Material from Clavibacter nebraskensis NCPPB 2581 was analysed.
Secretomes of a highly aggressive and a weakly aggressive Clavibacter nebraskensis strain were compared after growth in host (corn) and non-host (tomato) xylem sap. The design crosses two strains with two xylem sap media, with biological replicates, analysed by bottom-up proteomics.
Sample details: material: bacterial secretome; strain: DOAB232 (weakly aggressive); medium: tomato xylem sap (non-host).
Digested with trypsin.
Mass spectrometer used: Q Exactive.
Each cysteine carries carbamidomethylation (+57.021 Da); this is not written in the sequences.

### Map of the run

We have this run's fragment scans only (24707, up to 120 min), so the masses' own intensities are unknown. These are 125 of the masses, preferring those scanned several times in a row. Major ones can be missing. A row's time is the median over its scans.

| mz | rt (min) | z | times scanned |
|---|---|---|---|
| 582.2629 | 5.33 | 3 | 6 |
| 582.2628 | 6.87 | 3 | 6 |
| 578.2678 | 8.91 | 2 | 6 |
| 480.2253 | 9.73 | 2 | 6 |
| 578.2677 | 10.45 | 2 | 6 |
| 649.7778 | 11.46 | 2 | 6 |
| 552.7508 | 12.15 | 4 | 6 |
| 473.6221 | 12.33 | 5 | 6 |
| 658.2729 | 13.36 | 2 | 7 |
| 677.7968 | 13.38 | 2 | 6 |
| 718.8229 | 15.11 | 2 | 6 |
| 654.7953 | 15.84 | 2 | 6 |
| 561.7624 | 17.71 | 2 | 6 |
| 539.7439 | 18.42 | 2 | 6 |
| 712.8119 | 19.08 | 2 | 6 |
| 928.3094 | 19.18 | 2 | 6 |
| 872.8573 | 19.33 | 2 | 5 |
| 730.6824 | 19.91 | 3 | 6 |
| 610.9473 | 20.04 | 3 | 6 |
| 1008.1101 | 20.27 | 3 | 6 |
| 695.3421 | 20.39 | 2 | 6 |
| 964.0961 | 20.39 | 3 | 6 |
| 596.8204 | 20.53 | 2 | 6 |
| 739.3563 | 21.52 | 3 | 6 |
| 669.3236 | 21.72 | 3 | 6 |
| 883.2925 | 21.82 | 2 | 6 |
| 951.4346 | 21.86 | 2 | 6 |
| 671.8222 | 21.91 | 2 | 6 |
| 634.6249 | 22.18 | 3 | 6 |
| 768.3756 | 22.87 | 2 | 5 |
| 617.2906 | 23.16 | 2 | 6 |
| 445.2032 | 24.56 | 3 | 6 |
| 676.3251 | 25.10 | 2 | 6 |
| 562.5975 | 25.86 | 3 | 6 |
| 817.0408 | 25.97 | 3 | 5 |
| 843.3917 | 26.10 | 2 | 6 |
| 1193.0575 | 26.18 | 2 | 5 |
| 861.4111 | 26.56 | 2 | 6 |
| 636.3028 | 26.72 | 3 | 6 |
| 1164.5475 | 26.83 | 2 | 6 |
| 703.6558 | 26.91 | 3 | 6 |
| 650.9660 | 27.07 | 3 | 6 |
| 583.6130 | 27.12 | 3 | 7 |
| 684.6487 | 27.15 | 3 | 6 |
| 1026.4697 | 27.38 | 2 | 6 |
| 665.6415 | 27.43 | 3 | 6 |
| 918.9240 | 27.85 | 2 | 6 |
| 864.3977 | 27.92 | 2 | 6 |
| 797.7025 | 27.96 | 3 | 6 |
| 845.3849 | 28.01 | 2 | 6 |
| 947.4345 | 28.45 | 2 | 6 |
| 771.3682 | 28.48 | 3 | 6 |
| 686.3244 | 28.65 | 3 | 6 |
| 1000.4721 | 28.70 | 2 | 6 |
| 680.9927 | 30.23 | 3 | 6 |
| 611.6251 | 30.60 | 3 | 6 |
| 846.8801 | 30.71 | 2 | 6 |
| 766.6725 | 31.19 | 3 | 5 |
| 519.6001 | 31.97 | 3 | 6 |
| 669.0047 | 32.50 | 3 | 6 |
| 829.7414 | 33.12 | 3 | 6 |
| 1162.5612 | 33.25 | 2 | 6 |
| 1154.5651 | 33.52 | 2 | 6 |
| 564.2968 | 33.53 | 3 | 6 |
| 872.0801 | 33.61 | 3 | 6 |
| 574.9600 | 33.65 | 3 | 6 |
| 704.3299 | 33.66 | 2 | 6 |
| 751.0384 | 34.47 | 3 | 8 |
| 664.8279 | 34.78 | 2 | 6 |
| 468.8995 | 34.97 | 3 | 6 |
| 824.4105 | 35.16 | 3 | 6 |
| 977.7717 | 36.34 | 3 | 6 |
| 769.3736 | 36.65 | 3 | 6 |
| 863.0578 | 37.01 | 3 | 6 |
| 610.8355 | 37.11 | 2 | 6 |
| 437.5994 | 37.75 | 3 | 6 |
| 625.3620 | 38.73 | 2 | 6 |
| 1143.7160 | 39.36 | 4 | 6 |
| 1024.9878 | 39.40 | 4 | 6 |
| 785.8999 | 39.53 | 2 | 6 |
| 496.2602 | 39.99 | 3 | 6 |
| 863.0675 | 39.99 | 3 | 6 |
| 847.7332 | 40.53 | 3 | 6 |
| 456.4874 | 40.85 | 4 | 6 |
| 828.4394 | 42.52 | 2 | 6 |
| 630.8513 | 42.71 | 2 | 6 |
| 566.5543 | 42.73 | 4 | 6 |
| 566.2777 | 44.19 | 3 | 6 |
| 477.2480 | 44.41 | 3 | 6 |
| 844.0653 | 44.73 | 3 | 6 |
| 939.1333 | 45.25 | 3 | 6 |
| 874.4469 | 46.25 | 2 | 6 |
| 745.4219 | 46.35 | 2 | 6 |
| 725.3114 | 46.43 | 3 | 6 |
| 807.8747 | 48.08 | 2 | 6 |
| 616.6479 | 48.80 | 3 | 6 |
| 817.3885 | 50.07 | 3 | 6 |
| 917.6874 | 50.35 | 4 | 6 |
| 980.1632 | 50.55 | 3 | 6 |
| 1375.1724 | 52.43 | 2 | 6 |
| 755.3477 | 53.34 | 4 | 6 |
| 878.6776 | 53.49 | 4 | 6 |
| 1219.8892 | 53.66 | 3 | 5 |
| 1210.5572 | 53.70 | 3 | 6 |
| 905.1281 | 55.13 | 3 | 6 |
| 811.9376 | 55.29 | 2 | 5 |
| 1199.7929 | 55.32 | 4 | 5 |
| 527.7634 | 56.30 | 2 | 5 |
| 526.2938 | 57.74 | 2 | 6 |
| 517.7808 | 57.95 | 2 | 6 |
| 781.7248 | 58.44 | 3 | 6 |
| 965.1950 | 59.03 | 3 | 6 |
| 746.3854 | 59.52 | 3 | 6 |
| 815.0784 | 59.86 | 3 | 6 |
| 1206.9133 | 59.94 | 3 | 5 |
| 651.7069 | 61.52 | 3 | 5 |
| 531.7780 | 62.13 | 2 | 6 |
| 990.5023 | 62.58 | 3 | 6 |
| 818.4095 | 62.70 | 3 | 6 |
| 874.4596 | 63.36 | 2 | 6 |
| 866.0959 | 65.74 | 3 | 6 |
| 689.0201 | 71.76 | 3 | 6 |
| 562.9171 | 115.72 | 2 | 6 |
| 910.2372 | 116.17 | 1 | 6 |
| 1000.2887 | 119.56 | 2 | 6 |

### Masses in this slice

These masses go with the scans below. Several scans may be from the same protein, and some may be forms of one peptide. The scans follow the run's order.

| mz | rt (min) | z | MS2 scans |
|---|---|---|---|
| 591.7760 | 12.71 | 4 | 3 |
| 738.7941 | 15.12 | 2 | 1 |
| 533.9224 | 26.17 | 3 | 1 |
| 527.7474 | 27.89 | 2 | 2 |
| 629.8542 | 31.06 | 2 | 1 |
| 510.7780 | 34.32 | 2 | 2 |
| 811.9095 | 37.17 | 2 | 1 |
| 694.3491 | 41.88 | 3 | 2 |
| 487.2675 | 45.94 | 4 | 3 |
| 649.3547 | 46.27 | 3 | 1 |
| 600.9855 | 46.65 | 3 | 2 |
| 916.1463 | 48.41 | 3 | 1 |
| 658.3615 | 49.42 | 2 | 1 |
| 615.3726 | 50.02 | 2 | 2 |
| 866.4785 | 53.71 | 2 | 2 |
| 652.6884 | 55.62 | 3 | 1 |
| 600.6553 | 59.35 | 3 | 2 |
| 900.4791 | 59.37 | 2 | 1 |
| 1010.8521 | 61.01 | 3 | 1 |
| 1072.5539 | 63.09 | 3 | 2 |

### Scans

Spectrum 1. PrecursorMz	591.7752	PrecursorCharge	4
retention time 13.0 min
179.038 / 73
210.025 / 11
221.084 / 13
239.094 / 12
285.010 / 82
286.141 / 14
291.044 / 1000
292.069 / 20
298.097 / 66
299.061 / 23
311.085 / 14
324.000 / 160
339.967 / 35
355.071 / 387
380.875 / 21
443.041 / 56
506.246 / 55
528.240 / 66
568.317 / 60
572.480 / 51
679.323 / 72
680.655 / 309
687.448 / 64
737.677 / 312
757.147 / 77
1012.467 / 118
Best hit: unassigned

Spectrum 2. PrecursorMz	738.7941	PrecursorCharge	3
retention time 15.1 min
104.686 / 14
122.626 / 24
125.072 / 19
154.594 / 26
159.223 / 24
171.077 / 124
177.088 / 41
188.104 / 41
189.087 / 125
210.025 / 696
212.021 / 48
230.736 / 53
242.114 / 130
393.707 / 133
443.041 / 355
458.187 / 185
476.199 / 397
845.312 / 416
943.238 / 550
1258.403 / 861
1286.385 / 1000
Best hit: none found

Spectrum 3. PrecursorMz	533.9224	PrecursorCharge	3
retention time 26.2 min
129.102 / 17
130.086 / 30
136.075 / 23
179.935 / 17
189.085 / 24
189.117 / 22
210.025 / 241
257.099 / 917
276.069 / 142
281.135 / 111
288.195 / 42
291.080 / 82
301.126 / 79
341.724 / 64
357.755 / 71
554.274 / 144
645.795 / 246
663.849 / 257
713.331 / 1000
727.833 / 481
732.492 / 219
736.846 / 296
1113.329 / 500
Best hit: unidentified

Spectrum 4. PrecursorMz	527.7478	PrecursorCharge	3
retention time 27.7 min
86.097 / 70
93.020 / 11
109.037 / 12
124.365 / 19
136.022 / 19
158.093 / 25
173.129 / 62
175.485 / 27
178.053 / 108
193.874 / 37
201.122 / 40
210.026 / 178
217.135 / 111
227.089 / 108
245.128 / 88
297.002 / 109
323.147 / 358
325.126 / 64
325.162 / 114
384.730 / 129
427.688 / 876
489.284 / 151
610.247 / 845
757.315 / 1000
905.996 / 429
Best hit: no reliable match

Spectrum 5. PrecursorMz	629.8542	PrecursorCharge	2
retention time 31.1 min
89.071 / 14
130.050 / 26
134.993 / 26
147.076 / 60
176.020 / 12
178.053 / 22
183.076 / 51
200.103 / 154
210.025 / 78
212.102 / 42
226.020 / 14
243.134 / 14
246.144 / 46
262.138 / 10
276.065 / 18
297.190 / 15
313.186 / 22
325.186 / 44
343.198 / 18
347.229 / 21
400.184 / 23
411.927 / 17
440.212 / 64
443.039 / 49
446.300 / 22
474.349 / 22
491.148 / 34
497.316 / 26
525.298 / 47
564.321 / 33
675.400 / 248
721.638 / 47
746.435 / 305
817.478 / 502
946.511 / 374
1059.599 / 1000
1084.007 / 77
Best hit: AQLEAAGATVTVK
ID confidence: secure
Other contenders: none
Protein: Large ribosomal subunit protein bL12 (rplL, A0AAI8ZH17)
Peak identities: y_11+ (1059.599), y_9+ (817.478), y_10+ (946.511), y_8+ (746.435), y_7+ (675.400), b_2+ (200.103), b_2-NH3+ (183.076), b_3+ (313.186), y_4+ (446.300), y_3+ (347.229), int. LE (243.134)

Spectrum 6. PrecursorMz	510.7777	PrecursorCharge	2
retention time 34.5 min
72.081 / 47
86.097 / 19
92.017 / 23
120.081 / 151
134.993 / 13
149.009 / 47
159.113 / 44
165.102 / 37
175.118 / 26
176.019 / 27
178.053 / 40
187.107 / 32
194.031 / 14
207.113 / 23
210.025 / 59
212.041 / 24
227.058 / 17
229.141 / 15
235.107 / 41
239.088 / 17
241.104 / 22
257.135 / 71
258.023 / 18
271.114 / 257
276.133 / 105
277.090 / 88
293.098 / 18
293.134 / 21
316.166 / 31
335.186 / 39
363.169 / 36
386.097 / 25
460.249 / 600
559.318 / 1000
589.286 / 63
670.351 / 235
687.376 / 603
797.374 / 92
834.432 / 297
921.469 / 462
Best hit: VSFQVGVER
ID confidence: secure
Other contenders: none
Protein: Large ribosomal subunit protein bL19 (rplS, A0AAI8ZHX1)
Peak identities: y_5+ (559.318), y_6+ (687.376), y_4+ (460.249), y_8+ (921.469), y_6-NH3+ (670.351), imm F (120.081), int. FQ (276.133), imm V (72.081), a_2+ (159.113), int. SF (235.107), y_6-H2O++ (335.186), b_2+ (187.107), b_3-H2O+ (316.166), y_1+ (175.118), int. SF-CO (207.113)

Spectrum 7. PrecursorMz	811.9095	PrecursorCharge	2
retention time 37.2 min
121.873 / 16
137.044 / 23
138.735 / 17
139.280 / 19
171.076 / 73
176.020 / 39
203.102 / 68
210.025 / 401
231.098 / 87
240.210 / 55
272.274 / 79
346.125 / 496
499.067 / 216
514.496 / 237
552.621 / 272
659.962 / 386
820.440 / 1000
Best hit: TEDVSGTITVDGSTLK
ID confidence: uncertain
Other contenders: none
Protein: Conserved secreted protein (CMN_00247, A0AAI8ZFV4), if the peptide is right
Peak identities: y_8+ (820.440), b_3+ (346.125), b_2+ (231.098), a_2+ (203.102)

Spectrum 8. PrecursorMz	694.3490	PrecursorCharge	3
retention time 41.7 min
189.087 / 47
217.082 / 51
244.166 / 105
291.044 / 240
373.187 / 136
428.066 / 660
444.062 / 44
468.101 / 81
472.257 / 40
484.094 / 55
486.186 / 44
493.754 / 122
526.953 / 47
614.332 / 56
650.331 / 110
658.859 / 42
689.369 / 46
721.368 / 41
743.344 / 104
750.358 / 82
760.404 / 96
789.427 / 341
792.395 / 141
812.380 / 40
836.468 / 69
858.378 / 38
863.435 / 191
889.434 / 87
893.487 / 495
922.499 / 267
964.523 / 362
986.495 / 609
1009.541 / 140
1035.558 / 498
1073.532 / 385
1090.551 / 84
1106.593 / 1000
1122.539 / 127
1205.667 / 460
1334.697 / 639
Best hit: SEGTEPFQVAAAGGHADVLPK
ID confidence: probable
Other contenders: none
Protein: Small ribosomal subunit protein uS4 (rpsD, A0AAI8ZIR8)
Peak identities: y_12+ (1106.593), y_11+ (1035.558), y_9+ (893.487), y_13+ (1205.667), y_10+ (964.523), y_16++ (789.427), int. PFQ (373.187), y_2+ (244.166), y_8+ (836.468), int. PFQVAA (614.332), b_2+ (217.082), a_2+ (189.087), b_5-H2O+ (486.186), y_14-NH3++ (658.859), int. PFQV (472.257)

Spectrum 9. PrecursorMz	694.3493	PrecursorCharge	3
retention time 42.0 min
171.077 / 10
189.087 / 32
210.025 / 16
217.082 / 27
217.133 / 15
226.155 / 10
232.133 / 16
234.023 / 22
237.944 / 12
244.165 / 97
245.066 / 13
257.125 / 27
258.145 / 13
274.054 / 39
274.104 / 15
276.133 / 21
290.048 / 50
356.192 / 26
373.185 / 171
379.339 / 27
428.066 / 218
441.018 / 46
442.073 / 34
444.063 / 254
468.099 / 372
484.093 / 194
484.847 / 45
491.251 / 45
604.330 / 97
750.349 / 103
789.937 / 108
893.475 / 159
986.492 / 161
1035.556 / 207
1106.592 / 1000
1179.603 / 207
The same precursor as scan 8 and at about the same time. Recurring here: that scan's b_2+, y_2+, y_9+, y_11+ and y_12+.
Best hit: SEGTEPFQVAAAGGHADVLPK
ID confidence: probable
Other contenders: none
Protein: Small ribosomal subunit protein uS4 (rpsD, A0AAI8ZIR8)
Peak identities: y_12+ (1106.592), y_11+ (1035.556), int. PFQ (373.185), y_9+ (893.475), y_2+ (244.165), a_2+ (189.087), int. AAGG (257.125), b_2+ (217.082), b_3+ (274.104), y_2-H2O+ (226.155)

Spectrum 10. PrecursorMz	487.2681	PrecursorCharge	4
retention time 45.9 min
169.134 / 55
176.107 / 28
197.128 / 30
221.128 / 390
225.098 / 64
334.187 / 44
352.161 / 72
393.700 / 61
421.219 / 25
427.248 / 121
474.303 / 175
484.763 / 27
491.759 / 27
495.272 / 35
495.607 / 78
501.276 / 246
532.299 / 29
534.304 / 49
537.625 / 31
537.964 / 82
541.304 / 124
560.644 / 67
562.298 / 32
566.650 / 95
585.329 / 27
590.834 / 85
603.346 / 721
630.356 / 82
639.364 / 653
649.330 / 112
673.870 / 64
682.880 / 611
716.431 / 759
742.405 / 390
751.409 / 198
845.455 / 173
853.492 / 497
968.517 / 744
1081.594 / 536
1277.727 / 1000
Best hit: TFPVHSPVIDHIEVVTR
ID confidence: secure
Other contenders: none
Protein: Large ribosomal subunit protein bL19 (rplS, A0AAI8ZHX1)
Peak identities: y_11+ (1277.727), y_6+ (716.431), y_8+ (968.517), y_5+ (603.346), y_11++ (639.364), y_12++ (682.880), y_9+ (1081.594), y_7+ (853.492), a_2+ (221.128), y_13-H2O++ (742.405), y_13+++ (501.276), y_13++ (751.409), y_4+ (474.303), y_9++ (541.304), y_7++ (427.248), y_15+++ (566.650), y_10++ (590.834), y_11-H2O++ (630.356), y_12-H2O++ (673.870), int. HS (225.098), int. PV-CO (169.134), y_14+++ (534.304), int. PVH (334.187), int. PVIDH (562.298), int. PV (197.128), y_9-H2O++ (532.299), y_8++ (484.763), int. PVHS (421.219)

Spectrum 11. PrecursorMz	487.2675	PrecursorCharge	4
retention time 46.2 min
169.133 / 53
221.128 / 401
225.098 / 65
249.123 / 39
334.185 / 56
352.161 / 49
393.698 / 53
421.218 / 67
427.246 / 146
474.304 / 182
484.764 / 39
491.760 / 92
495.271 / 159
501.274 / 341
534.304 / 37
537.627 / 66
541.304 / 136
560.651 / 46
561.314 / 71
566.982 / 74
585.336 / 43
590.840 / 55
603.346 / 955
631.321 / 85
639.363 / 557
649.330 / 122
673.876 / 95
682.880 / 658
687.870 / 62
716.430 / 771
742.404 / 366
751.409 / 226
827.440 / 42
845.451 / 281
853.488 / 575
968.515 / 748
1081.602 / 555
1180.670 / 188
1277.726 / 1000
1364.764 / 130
Same precursor as scan 10 and at about the same time. The peaks in common include scan 10's y_9++, y_10++, y_11+, y_11++, y_12++, y_13++, y_13+++ and y_14+++.
Best hit: TFPVHSPVIDHIEVVTR
ID confidence: secure
Other contenders: none
Protein: Large ribosomal subunit protein bL19 (rplS, A0AAI8ZHX1)
Peak identities: y_11+ (1277.726), y_5+ (603.346), y_6+ (716.430), y_8+ (968.515), y_12++ (682.880), y_7+ (853.488), y_11++ (639.363), y_9+ (1081.602), a_2+ (221.128), y_13-H2O++ (742.404), y_13+++ (501.274), y_13++ (751.409), y_10+ (1180.670), y_4+ (474.304), y_7++ (427.246), y_9++ (541.304), y_12+ (1364.764), y_12-H2O++ (673.876), int. PVHS (421.218), int. HS (225.098), int. PVH (334.185), y_10++ (590.840), y_5-H2O+ (585.336), b_2+ (249.123), y_8++ (484.764), y_14+++ (534.304)

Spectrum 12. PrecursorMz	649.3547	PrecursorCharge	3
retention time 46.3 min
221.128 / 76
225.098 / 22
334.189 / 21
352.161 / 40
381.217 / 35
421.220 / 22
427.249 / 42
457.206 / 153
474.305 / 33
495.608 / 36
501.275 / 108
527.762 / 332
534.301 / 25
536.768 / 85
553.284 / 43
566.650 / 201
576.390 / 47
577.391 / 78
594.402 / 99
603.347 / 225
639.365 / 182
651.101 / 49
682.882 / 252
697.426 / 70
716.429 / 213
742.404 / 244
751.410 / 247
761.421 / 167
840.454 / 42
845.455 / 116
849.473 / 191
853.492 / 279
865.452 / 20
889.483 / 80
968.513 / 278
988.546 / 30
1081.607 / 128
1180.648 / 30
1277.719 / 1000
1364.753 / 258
Same neutral mass as scan 10, in a different charge state and at about the same time. Shared peaks include that scan's y_8+, y_9+, y_11+, y_11++, y_12++, y_13++, y_14+++ and y_15+++.
Best hit: TFPVHSPVIDHIEVVTR
ID confidence: secure
Other contenders: none
Protein: Large ribosomal subunit protein bL19 (rplS, A0AAI8ZHX1)
Peak identities: y_11+ (1277.719), y_7+ (853.492), y_8+ (968.513), y_12+ (1364.753), y_12++ (682.882), y_13++ (751.410), y_13-H2O++ (742.404), y_5+ (603.347), y_6+ (716.429), y_15+++ (566.650), y_15++ (849.473), y_11++ (639.365), y_9+ (1081.607), a_2+ (221.128), y_7++ (427.249), y_15-H2O++ (840.454), y_4+ (474.305), y_14+++ (534.301), int. HS (225.098), int. PVHS (421.220), int. PVH (334.189), b_8+ (865.452)

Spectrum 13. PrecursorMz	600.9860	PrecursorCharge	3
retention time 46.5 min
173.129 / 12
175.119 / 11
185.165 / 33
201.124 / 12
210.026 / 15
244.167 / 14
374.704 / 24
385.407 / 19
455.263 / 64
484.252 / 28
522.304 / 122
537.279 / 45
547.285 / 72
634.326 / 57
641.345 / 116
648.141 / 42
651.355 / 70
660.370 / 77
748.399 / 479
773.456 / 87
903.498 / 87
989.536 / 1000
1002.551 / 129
Best hit: SIAQHIAFANPEYLAR
ID confidence: probable
Other contenders: none
Protein: Elongation factor Ts (tsf, A0AAI9EKB5)
Peak identities: y_6+ (748.399), y_4+ (522.304), y_5-NH3+ (634.326), b_5+ (537.279), y_6++ (374.704), a_3+ (244.167), b_2+ (201.124), a_2+ (173.129), y_1+ (175.119)

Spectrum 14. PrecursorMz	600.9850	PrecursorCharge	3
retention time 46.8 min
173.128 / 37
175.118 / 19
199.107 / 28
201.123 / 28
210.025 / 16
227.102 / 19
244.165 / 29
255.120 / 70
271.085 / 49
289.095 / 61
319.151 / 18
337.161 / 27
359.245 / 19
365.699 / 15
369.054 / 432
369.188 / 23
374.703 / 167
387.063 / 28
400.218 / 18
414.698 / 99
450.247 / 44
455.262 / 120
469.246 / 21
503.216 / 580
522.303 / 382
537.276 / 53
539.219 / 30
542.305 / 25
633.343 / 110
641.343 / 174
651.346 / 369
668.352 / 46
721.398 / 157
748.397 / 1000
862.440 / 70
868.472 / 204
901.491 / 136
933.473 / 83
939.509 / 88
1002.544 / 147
The same precursor as scan 13 and at about the same time. Shared peaks include that scan's b_2+, b_5+, y_1+, y_4+, y_6+ and y_6++.
Best hit: SIAQHIAFANPEYLAR
ID confidence: secure
Other contenders: none
Protein: Elongation factor Ts (tsf, A0AAI9EKB5)
Peak identities: y_6+ (748.397), y_4+ (522.303), y_5+ (651.346), b_8+ (868.472), y_6++ (374.703), b_7+ (721.398), b_9+ (939.509), y_8+ (933.473), y_7+ (862.440), b_5+ (537.276), int. IAQH (450.247), a_2+ (173.128), a_3+ (244.165), b_2+ (201.123), int. PE-CO (199.107), int. AQH (337.161), int. PE (227.102), y_1+ (175.118), b_4+ (400.218), y_6-H2O++ (365.699)

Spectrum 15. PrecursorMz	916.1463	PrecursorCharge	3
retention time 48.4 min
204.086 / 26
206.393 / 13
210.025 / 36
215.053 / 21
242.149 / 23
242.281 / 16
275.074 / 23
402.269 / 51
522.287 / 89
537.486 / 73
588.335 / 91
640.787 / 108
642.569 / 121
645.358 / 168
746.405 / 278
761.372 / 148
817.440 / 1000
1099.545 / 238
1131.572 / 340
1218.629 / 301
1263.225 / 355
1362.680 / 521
Best hit: LQTGSAALATGAGTLASGSSQVATGADALAK
ID confidence: probable
Other contenders: none
Protein: Conserved membrane protein (CMN_00634, A0AAI8ZG17)
Peak identities: y_9+ (817.440), y_15+ (1362.680), y_13+ (1218.629), y_8+ (746.405), y_7+ (645.358), y_6+ (588.335), y_4+ (402.269), b_2+ (242.149)

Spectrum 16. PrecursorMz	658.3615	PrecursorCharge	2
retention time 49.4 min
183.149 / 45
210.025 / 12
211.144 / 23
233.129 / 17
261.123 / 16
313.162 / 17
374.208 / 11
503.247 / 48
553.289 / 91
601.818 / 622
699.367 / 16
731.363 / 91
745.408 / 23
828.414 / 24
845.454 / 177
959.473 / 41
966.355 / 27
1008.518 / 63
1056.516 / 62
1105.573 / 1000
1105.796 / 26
Best hit: LPPYLEVELDK
ID confidence: probable
Other contenders: none
Protein: Small ribosomal subunit protein uS4 (rpsD, A0AAI8ZIR8)
Peak identities: y_9+ (1105.573), y_10++ (601.818), y_7+ (845.454), y_9++ (553.289), int. PYLEVE (731.363), y_8+ (1008.518), int. PYLE (503.247), a_2+ (183.149), b_2+ (211.144), int. PY-CO (233.129), int. PY (261.123), int. PPYLEV (699.367), int. PYL (374.208)

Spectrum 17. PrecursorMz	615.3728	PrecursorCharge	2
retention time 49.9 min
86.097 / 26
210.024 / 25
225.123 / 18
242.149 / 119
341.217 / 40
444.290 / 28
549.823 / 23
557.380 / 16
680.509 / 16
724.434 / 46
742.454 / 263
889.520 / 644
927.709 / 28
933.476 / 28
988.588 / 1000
Best hit: IQVFQGIVIGR
ID confidence: secure
Other contenders: none
Protein: Large ribosomal subunit protein bL19 (rplS, A0AAI8ZHX1)
Peak identities: y_9+ (988.588), y_8+ (889.520), y_7+ (742.454), b_2+ (242.149), b_3+ (341.217), y_4+ (444.290), imm L/I (86.097), b_2-NH3+ (225.123), y_5+ (557.380)

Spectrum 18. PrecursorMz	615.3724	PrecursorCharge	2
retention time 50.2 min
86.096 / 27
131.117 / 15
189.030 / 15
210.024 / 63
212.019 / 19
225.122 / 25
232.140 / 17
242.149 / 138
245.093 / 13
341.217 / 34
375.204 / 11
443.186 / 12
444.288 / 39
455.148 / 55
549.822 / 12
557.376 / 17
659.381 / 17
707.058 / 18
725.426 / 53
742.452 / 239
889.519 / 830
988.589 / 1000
The same precursor as scan 17 and at about the same time. The peaks in common include scan 17's b_2+, b_3+, y_4+, y_5+, y_7+, y_8+ and y_9+.
Best hit: IQVFQGIVIGR
ID confidence: secure
Other contenders: none
Protein: Large ribosomal subunit protein bL19 (rplS, A0AAI8ZHX1)
Peak identities: y_9+ (988.589), y_8+ (889.519), y_7+ (742.452), b_2+ (242.149), y_7-NH3+ (725.426), y_4+ (444.288), b_3+ (341.217), imm L/I (86.096), b_2-NH3+ (225.122), y_5+ (557.376), y_2+ (232.140), int. QVF (375.204)

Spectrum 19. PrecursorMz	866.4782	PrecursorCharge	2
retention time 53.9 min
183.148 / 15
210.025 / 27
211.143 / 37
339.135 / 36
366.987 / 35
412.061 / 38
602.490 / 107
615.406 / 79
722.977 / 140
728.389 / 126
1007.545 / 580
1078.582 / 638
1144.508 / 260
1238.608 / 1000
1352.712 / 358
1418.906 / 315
Best hit: VAPLLCAGITTYSPLR
ID confidence: uncertain
Other contenders: none
Protein: alcohol dehydrogenase (NADP(+)) (adhA, A0AAI9EI62), if the peptide is right
Peak identities: y_11+ (1238.608), y_10+ (1078.582), y_9+ (1007.545), int. PL (211.143), int. PL-CO (183.148)

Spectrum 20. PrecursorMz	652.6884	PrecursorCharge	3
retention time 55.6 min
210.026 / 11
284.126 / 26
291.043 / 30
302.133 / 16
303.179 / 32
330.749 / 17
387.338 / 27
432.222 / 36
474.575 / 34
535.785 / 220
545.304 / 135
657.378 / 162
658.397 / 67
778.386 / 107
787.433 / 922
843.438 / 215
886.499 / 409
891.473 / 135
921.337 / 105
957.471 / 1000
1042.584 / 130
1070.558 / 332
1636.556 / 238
Best hit: RTQGLTGENLVEILEQR
ID confidence: secure
Other contenders: none
Protein: Small ribosomal subunit protein uS4 (rpsD, A0AAI8ZIR8)
Peak identities: b_9+ (957.471), y_6+ (787.433), y_7+ (886.499), b_10+ (1070.558), b_10++ (535.785), b_8+ (843.438), b_6+ (657.378), b_16++ (891.473), y_4+ (545.304), y_5+ (658.397), y_3+ (432.222), y_2+ (303.179)

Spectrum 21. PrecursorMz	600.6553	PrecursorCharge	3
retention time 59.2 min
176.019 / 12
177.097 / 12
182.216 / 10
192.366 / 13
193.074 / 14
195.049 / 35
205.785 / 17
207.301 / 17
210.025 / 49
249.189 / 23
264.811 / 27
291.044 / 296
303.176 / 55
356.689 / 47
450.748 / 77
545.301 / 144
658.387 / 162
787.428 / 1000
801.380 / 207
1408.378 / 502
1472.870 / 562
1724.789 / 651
Compared with scan 20, the neutral mass is about 156.10 Da lighter. The peaks in common include that scan's y_2+, y_4+, y_5+ and y_6+. Shifted by that mass: that scan's b_9+ to 801.380 (b_8+ here).
Best hit: TQGLTGENLVEILEQR
ID confidence: probable
Other contenders: none
Protein: Small ribosomal subunit protein uS4 (rpsD, A0AAI8ZIR8)
Peak identities: y_6+ (787.428), b_8+ (801.380), y_5+ (658.387), y_4+ (545.301), y_2+ (303.176)

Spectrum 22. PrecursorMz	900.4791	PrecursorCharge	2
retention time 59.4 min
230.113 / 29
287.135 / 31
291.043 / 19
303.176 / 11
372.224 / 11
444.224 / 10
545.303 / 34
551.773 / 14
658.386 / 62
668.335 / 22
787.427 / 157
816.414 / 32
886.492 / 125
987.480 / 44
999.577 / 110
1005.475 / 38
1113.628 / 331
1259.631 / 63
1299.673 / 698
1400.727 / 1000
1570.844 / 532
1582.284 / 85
Same neutral mass as scan 21, in a different charge state and at about the same time. The peaks in common include that scan's y_2+, y_4+, y_5+ and y_6+.
Best hit: TQGLTGENLVEILEQR
ID confidence: secure
Other contenders: none
Protein: Small ribosomal subunit protein uS4 (rpsD, A0AAI8ZIR8)
Peak identities: y_12+ (1400.727), y_11+ (1299.673), y_14+ (1570.844), y_9+ (1113.628), y_6+ (787.427), y_7+ (886.492), y_8+ (999.577), y_5+ (658.386), y_4+ (545.303), b_3+ (287.135), b_2+ (230.113), y_2+ (303.176)

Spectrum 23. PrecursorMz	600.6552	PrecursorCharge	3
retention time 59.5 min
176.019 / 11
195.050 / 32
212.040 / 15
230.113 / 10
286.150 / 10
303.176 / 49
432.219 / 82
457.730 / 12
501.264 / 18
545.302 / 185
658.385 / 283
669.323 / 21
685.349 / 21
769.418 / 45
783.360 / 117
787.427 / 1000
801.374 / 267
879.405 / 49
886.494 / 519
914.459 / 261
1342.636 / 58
Same neutral mass as scan 22, at another charge and at about the same time. The peaks in common include scan 22's b_2+, y_2+, y_4+, y_5+, y_6+ and y_7+.
Best hit: TQGLTGENLVEILEQR
ID confidence: secure
Other contenders: none
Protein: Small ribosomal subunit protein uS4 (rpsD, A0AAI8ZIR8)
Peak identities: y_6+ (787.427), y_7+ (886.494), y_5+ (658.385), b_8+ (801.374), b_9+ (914.459), y_4+ (545.302), b_8-H2O+ (783.360), y_3+ (432.219), y_2+ (303.176), y_6-H2O+ (769.418), b_7-H2O+ (669.323), b_5+ (501.264), y_2-NH3+ (286.150), b_2+ (230.113)

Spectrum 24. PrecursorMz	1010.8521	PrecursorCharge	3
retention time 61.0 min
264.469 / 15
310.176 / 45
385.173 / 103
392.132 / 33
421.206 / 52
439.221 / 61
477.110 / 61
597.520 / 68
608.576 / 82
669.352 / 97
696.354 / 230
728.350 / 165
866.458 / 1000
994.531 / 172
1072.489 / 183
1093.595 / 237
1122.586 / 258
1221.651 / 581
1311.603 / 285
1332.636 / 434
Best hit: unknown

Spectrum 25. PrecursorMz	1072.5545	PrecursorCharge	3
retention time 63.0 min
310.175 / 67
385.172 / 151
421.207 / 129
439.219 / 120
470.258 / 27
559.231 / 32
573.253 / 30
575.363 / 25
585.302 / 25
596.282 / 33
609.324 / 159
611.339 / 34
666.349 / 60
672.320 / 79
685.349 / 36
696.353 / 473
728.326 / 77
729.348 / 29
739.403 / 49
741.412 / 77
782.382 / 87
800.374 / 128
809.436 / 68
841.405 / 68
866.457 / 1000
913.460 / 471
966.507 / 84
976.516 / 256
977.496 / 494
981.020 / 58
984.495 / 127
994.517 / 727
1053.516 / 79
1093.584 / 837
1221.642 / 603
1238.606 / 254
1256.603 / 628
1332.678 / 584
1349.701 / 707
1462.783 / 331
Best hit: no reliable match

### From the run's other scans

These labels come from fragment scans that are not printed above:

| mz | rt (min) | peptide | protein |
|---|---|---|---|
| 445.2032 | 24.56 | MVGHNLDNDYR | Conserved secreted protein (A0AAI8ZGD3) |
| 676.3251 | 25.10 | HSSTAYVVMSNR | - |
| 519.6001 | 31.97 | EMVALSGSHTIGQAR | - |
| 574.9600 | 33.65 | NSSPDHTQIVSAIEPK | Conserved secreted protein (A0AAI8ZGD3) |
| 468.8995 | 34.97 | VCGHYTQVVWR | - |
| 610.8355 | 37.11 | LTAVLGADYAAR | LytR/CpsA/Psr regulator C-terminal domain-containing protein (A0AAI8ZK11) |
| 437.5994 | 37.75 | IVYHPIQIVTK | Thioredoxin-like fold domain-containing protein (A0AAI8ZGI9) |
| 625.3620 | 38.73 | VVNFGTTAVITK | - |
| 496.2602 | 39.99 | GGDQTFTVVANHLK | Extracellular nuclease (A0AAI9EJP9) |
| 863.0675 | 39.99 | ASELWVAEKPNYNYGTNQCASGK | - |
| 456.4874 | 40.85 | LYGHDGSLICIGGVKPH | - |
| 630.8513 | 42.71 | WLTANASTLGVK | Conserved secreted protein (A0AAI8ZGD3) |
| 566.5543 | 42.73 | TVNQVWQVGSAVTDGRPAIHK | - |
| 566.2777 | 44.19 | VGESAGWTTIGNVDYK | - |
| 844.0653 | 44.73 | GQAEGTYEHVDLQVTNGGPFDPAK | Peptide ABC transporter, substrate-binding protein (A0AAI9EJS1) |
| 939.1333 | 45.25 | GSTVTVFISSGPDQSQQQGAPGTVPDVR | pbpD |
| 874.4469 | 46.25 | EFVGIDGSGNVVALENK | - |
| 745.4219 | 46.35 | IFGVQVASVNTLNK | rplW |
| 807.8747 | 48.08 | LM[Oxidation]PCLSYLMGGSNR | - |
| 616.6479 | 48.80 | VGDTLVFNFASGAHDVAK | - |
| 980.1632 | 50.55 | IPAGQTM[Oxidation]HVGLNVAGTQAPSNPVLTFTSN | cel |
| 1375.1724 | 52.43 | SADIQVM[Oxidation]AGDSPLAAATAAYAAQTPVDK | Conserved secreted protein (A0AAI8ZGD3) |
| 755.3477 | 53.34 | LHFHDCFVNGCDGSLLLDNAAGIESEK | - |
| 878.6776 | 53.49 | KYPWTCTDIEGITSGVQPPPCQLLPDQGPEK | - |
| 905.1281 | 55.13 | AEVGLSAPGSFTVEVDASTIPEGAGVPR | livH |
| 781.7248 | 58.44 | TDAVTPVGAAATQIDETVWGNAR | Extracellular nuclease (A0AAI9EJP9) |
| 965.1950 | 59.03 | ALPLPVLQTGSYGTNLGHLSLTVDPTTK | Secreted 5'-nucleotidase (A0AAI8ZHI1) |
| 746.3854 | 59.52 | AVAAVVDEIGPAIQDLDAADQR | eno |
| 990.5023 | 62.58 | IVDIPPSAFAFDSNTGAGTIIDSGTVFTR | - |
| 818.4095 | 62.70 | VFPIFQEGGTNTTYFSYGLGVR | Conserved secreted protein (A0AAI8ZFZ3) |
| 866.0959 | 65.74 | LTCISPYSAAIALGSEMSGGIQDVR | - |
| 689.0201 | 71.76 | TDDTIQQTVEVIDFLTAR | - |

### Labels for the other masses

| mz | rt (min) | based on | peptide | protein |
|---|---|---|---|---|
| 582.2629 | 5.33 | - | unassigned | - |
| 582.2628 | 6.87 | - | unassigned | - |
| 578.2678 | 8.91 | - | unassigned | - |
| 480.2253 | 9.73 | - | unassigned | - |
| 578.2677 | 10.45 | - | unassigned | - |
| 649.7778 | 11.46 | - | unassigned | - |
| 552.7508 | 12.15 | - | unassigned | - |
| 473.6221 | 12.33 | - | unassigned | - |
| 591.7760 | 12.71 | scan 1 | unassigned | - |
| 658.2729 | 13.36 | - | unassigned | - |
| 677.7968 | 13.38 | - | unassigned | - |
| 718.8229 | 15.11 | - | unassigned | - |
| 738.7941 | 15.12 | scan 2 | unassigned | - |
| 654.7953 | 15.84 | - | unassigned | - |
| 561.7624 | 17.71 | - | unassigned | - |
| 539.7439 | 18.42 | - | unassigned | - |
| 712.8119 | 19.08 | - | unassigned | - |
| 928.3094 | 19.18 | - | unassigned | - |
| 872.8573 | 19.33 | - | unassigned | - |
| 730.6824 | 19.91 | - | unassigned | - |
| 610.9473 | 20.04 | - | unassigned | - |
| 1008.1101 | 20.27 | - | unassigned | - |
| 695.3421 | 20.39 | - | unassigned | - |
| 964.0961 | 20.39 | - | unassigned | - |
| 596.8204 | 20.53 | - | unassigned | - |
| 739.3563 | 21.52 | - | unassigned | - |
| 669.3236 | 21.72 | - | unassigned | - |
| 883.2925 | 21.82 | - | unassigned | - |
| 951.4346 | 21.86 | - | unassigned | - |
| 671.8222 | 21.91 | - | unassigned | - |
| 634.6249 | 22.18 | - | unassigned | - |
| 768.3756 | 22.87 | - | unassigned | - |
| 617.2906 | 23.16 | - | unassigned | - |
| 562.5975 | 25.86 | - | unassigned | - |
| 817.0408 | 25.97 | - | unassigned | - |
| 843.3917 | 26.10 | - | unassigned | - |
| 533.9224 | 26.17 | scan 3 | unassigned | - |
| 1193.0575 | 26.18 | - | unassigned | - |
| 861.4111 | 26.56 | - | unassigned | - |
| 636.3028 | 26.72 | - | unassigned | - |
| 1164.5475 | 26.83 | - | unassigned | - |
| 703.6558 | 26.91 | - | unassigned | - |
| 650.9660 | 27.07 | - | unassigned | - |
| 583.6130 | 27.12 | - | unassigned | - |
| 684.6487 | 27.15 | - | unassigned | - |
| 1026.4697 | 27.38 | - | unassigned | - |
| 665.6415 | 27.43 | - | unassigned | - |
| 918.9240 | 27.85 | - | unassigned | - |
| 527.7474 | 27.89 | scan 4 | unassigned | - |
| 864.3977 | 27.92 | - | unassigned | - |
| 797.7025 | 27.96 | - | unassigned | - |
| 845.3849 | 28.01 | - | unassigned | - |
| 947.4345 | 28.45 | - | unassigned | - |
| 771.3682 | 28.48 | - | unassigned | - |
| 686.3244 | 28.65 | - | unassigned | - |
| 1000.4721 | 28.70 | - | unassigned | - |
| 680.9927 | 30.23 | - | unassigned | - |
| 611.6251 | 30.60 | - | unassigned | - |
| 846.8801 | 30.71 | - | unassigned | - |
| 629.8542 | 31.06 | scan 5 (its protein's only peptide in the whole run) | AQLEAAGATVTVK | rplL (rests on one peptide) |
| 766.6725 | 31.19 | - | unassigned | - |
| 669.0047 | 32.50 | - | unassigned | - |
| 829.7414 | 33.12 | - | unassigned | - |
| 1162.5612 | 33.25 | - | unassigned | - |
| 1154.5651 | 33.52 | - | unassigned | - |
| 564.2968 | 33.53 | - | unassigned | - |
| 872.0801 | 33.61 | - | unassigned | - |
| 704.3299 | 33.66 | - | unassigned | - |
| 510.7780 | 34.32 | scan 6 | VSFQVGVER | rplS |
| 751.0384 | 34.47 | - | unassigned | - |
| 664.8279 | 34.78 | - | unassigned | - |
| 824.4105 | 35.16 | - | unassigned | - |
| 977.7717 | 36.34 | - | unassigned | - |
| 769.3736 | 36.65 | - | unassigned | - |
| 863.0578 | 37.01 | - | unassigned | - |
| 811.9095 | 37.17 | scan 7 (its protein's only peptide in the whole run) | TEDVSGTITVDGSTLK (uncertain) | Conserved secreted protein (A0AAI8ZFV4), if the peptide is right (rests on one peptide) |
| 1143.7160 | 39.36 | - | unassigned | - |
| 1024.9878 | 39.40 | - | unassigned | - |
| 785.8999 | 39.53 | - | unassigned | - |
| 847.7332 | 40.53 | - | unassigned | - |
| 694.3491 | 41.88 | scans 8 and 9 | SEGTEPFQVAAAGGHADVLPK | rpsD |
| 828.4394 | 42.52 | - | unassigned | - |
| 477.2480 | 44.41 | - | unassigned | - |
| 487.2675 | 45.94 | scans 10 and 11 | TFPVHSPVIDHIEVVTR | rplS |
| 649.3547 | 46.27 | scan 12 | TFPVHSPVIDHIEVVTR | rplS |
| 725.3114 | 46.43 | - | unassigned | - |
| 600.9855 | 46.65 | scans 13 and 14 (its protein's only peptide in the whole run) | SIAQHIAFANPEYLAR | tsf (rests on one peptide) |
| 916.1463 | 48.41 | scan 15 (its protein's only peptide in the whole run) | LQTGSAALATGAGTLASGSSQVATGADALAK | Conserved membrane protein (A0AAI8ZG17) (rests on one peptide) |
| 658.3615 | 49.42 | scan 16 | LPPYLEVELDK | rpsD |
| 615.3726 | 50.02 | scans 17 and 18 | IQVFQGIVIGR | rplS |
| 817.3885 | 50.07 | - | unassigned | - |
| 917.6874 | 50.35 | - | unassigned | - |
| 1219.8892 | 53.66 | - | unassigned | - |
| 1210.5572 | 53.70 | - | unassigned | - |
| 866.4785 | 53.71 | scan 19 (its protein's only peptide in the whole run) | VAPLLCAGITTYSPLR (uncertain) | adhA, if the peptide is right (rests on one peptide) |
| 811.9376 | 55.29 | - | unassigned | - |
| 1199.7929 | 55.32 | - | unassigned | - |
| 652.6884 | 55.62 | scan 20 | RTQGLTGENLVEILEQR | rpsD |
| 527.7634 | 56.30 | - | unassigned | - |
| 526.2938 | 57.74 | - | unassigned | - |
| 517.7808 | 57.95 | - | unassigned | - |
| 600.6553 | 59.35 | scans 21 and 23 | TQGLTGENLVEILEQR | rpsD |
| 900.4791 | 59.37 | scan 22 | TQGLTGENLVEILEQR | rpsD |
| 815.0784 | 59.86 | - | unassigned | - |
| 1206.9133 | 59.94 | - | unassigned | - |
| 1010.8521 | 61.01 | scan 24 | unassigned | - |
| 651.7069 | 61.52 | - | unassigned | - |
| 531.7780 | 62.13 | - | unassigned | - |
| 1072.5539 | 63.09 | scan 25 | unassigned | - |
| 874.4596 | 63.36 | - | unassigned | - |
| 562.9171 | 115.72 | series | likely an ethoxylated polymer, in a series with steps of C2H4O | - |
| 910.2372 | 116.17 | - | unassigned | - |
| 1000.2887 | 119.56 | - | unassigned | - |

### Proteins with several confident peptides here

- Scans 6, 10, 11, 12, 17 and 18: 3 peptides of Large ribosomal subunit protein bL19 (rplS, A0AAI8ZHX1). These scans cover residues 39-49 and 63-88 of its 114 residues.
- Scans 8, 9, 16, 20, 21, 22 and 23: 4 peptides of Small ribosomal subunit protein uS4 (rpsD, A0AAI8ZIR8). These scans cover residues 80-96 and 148-179 of its 209 residues.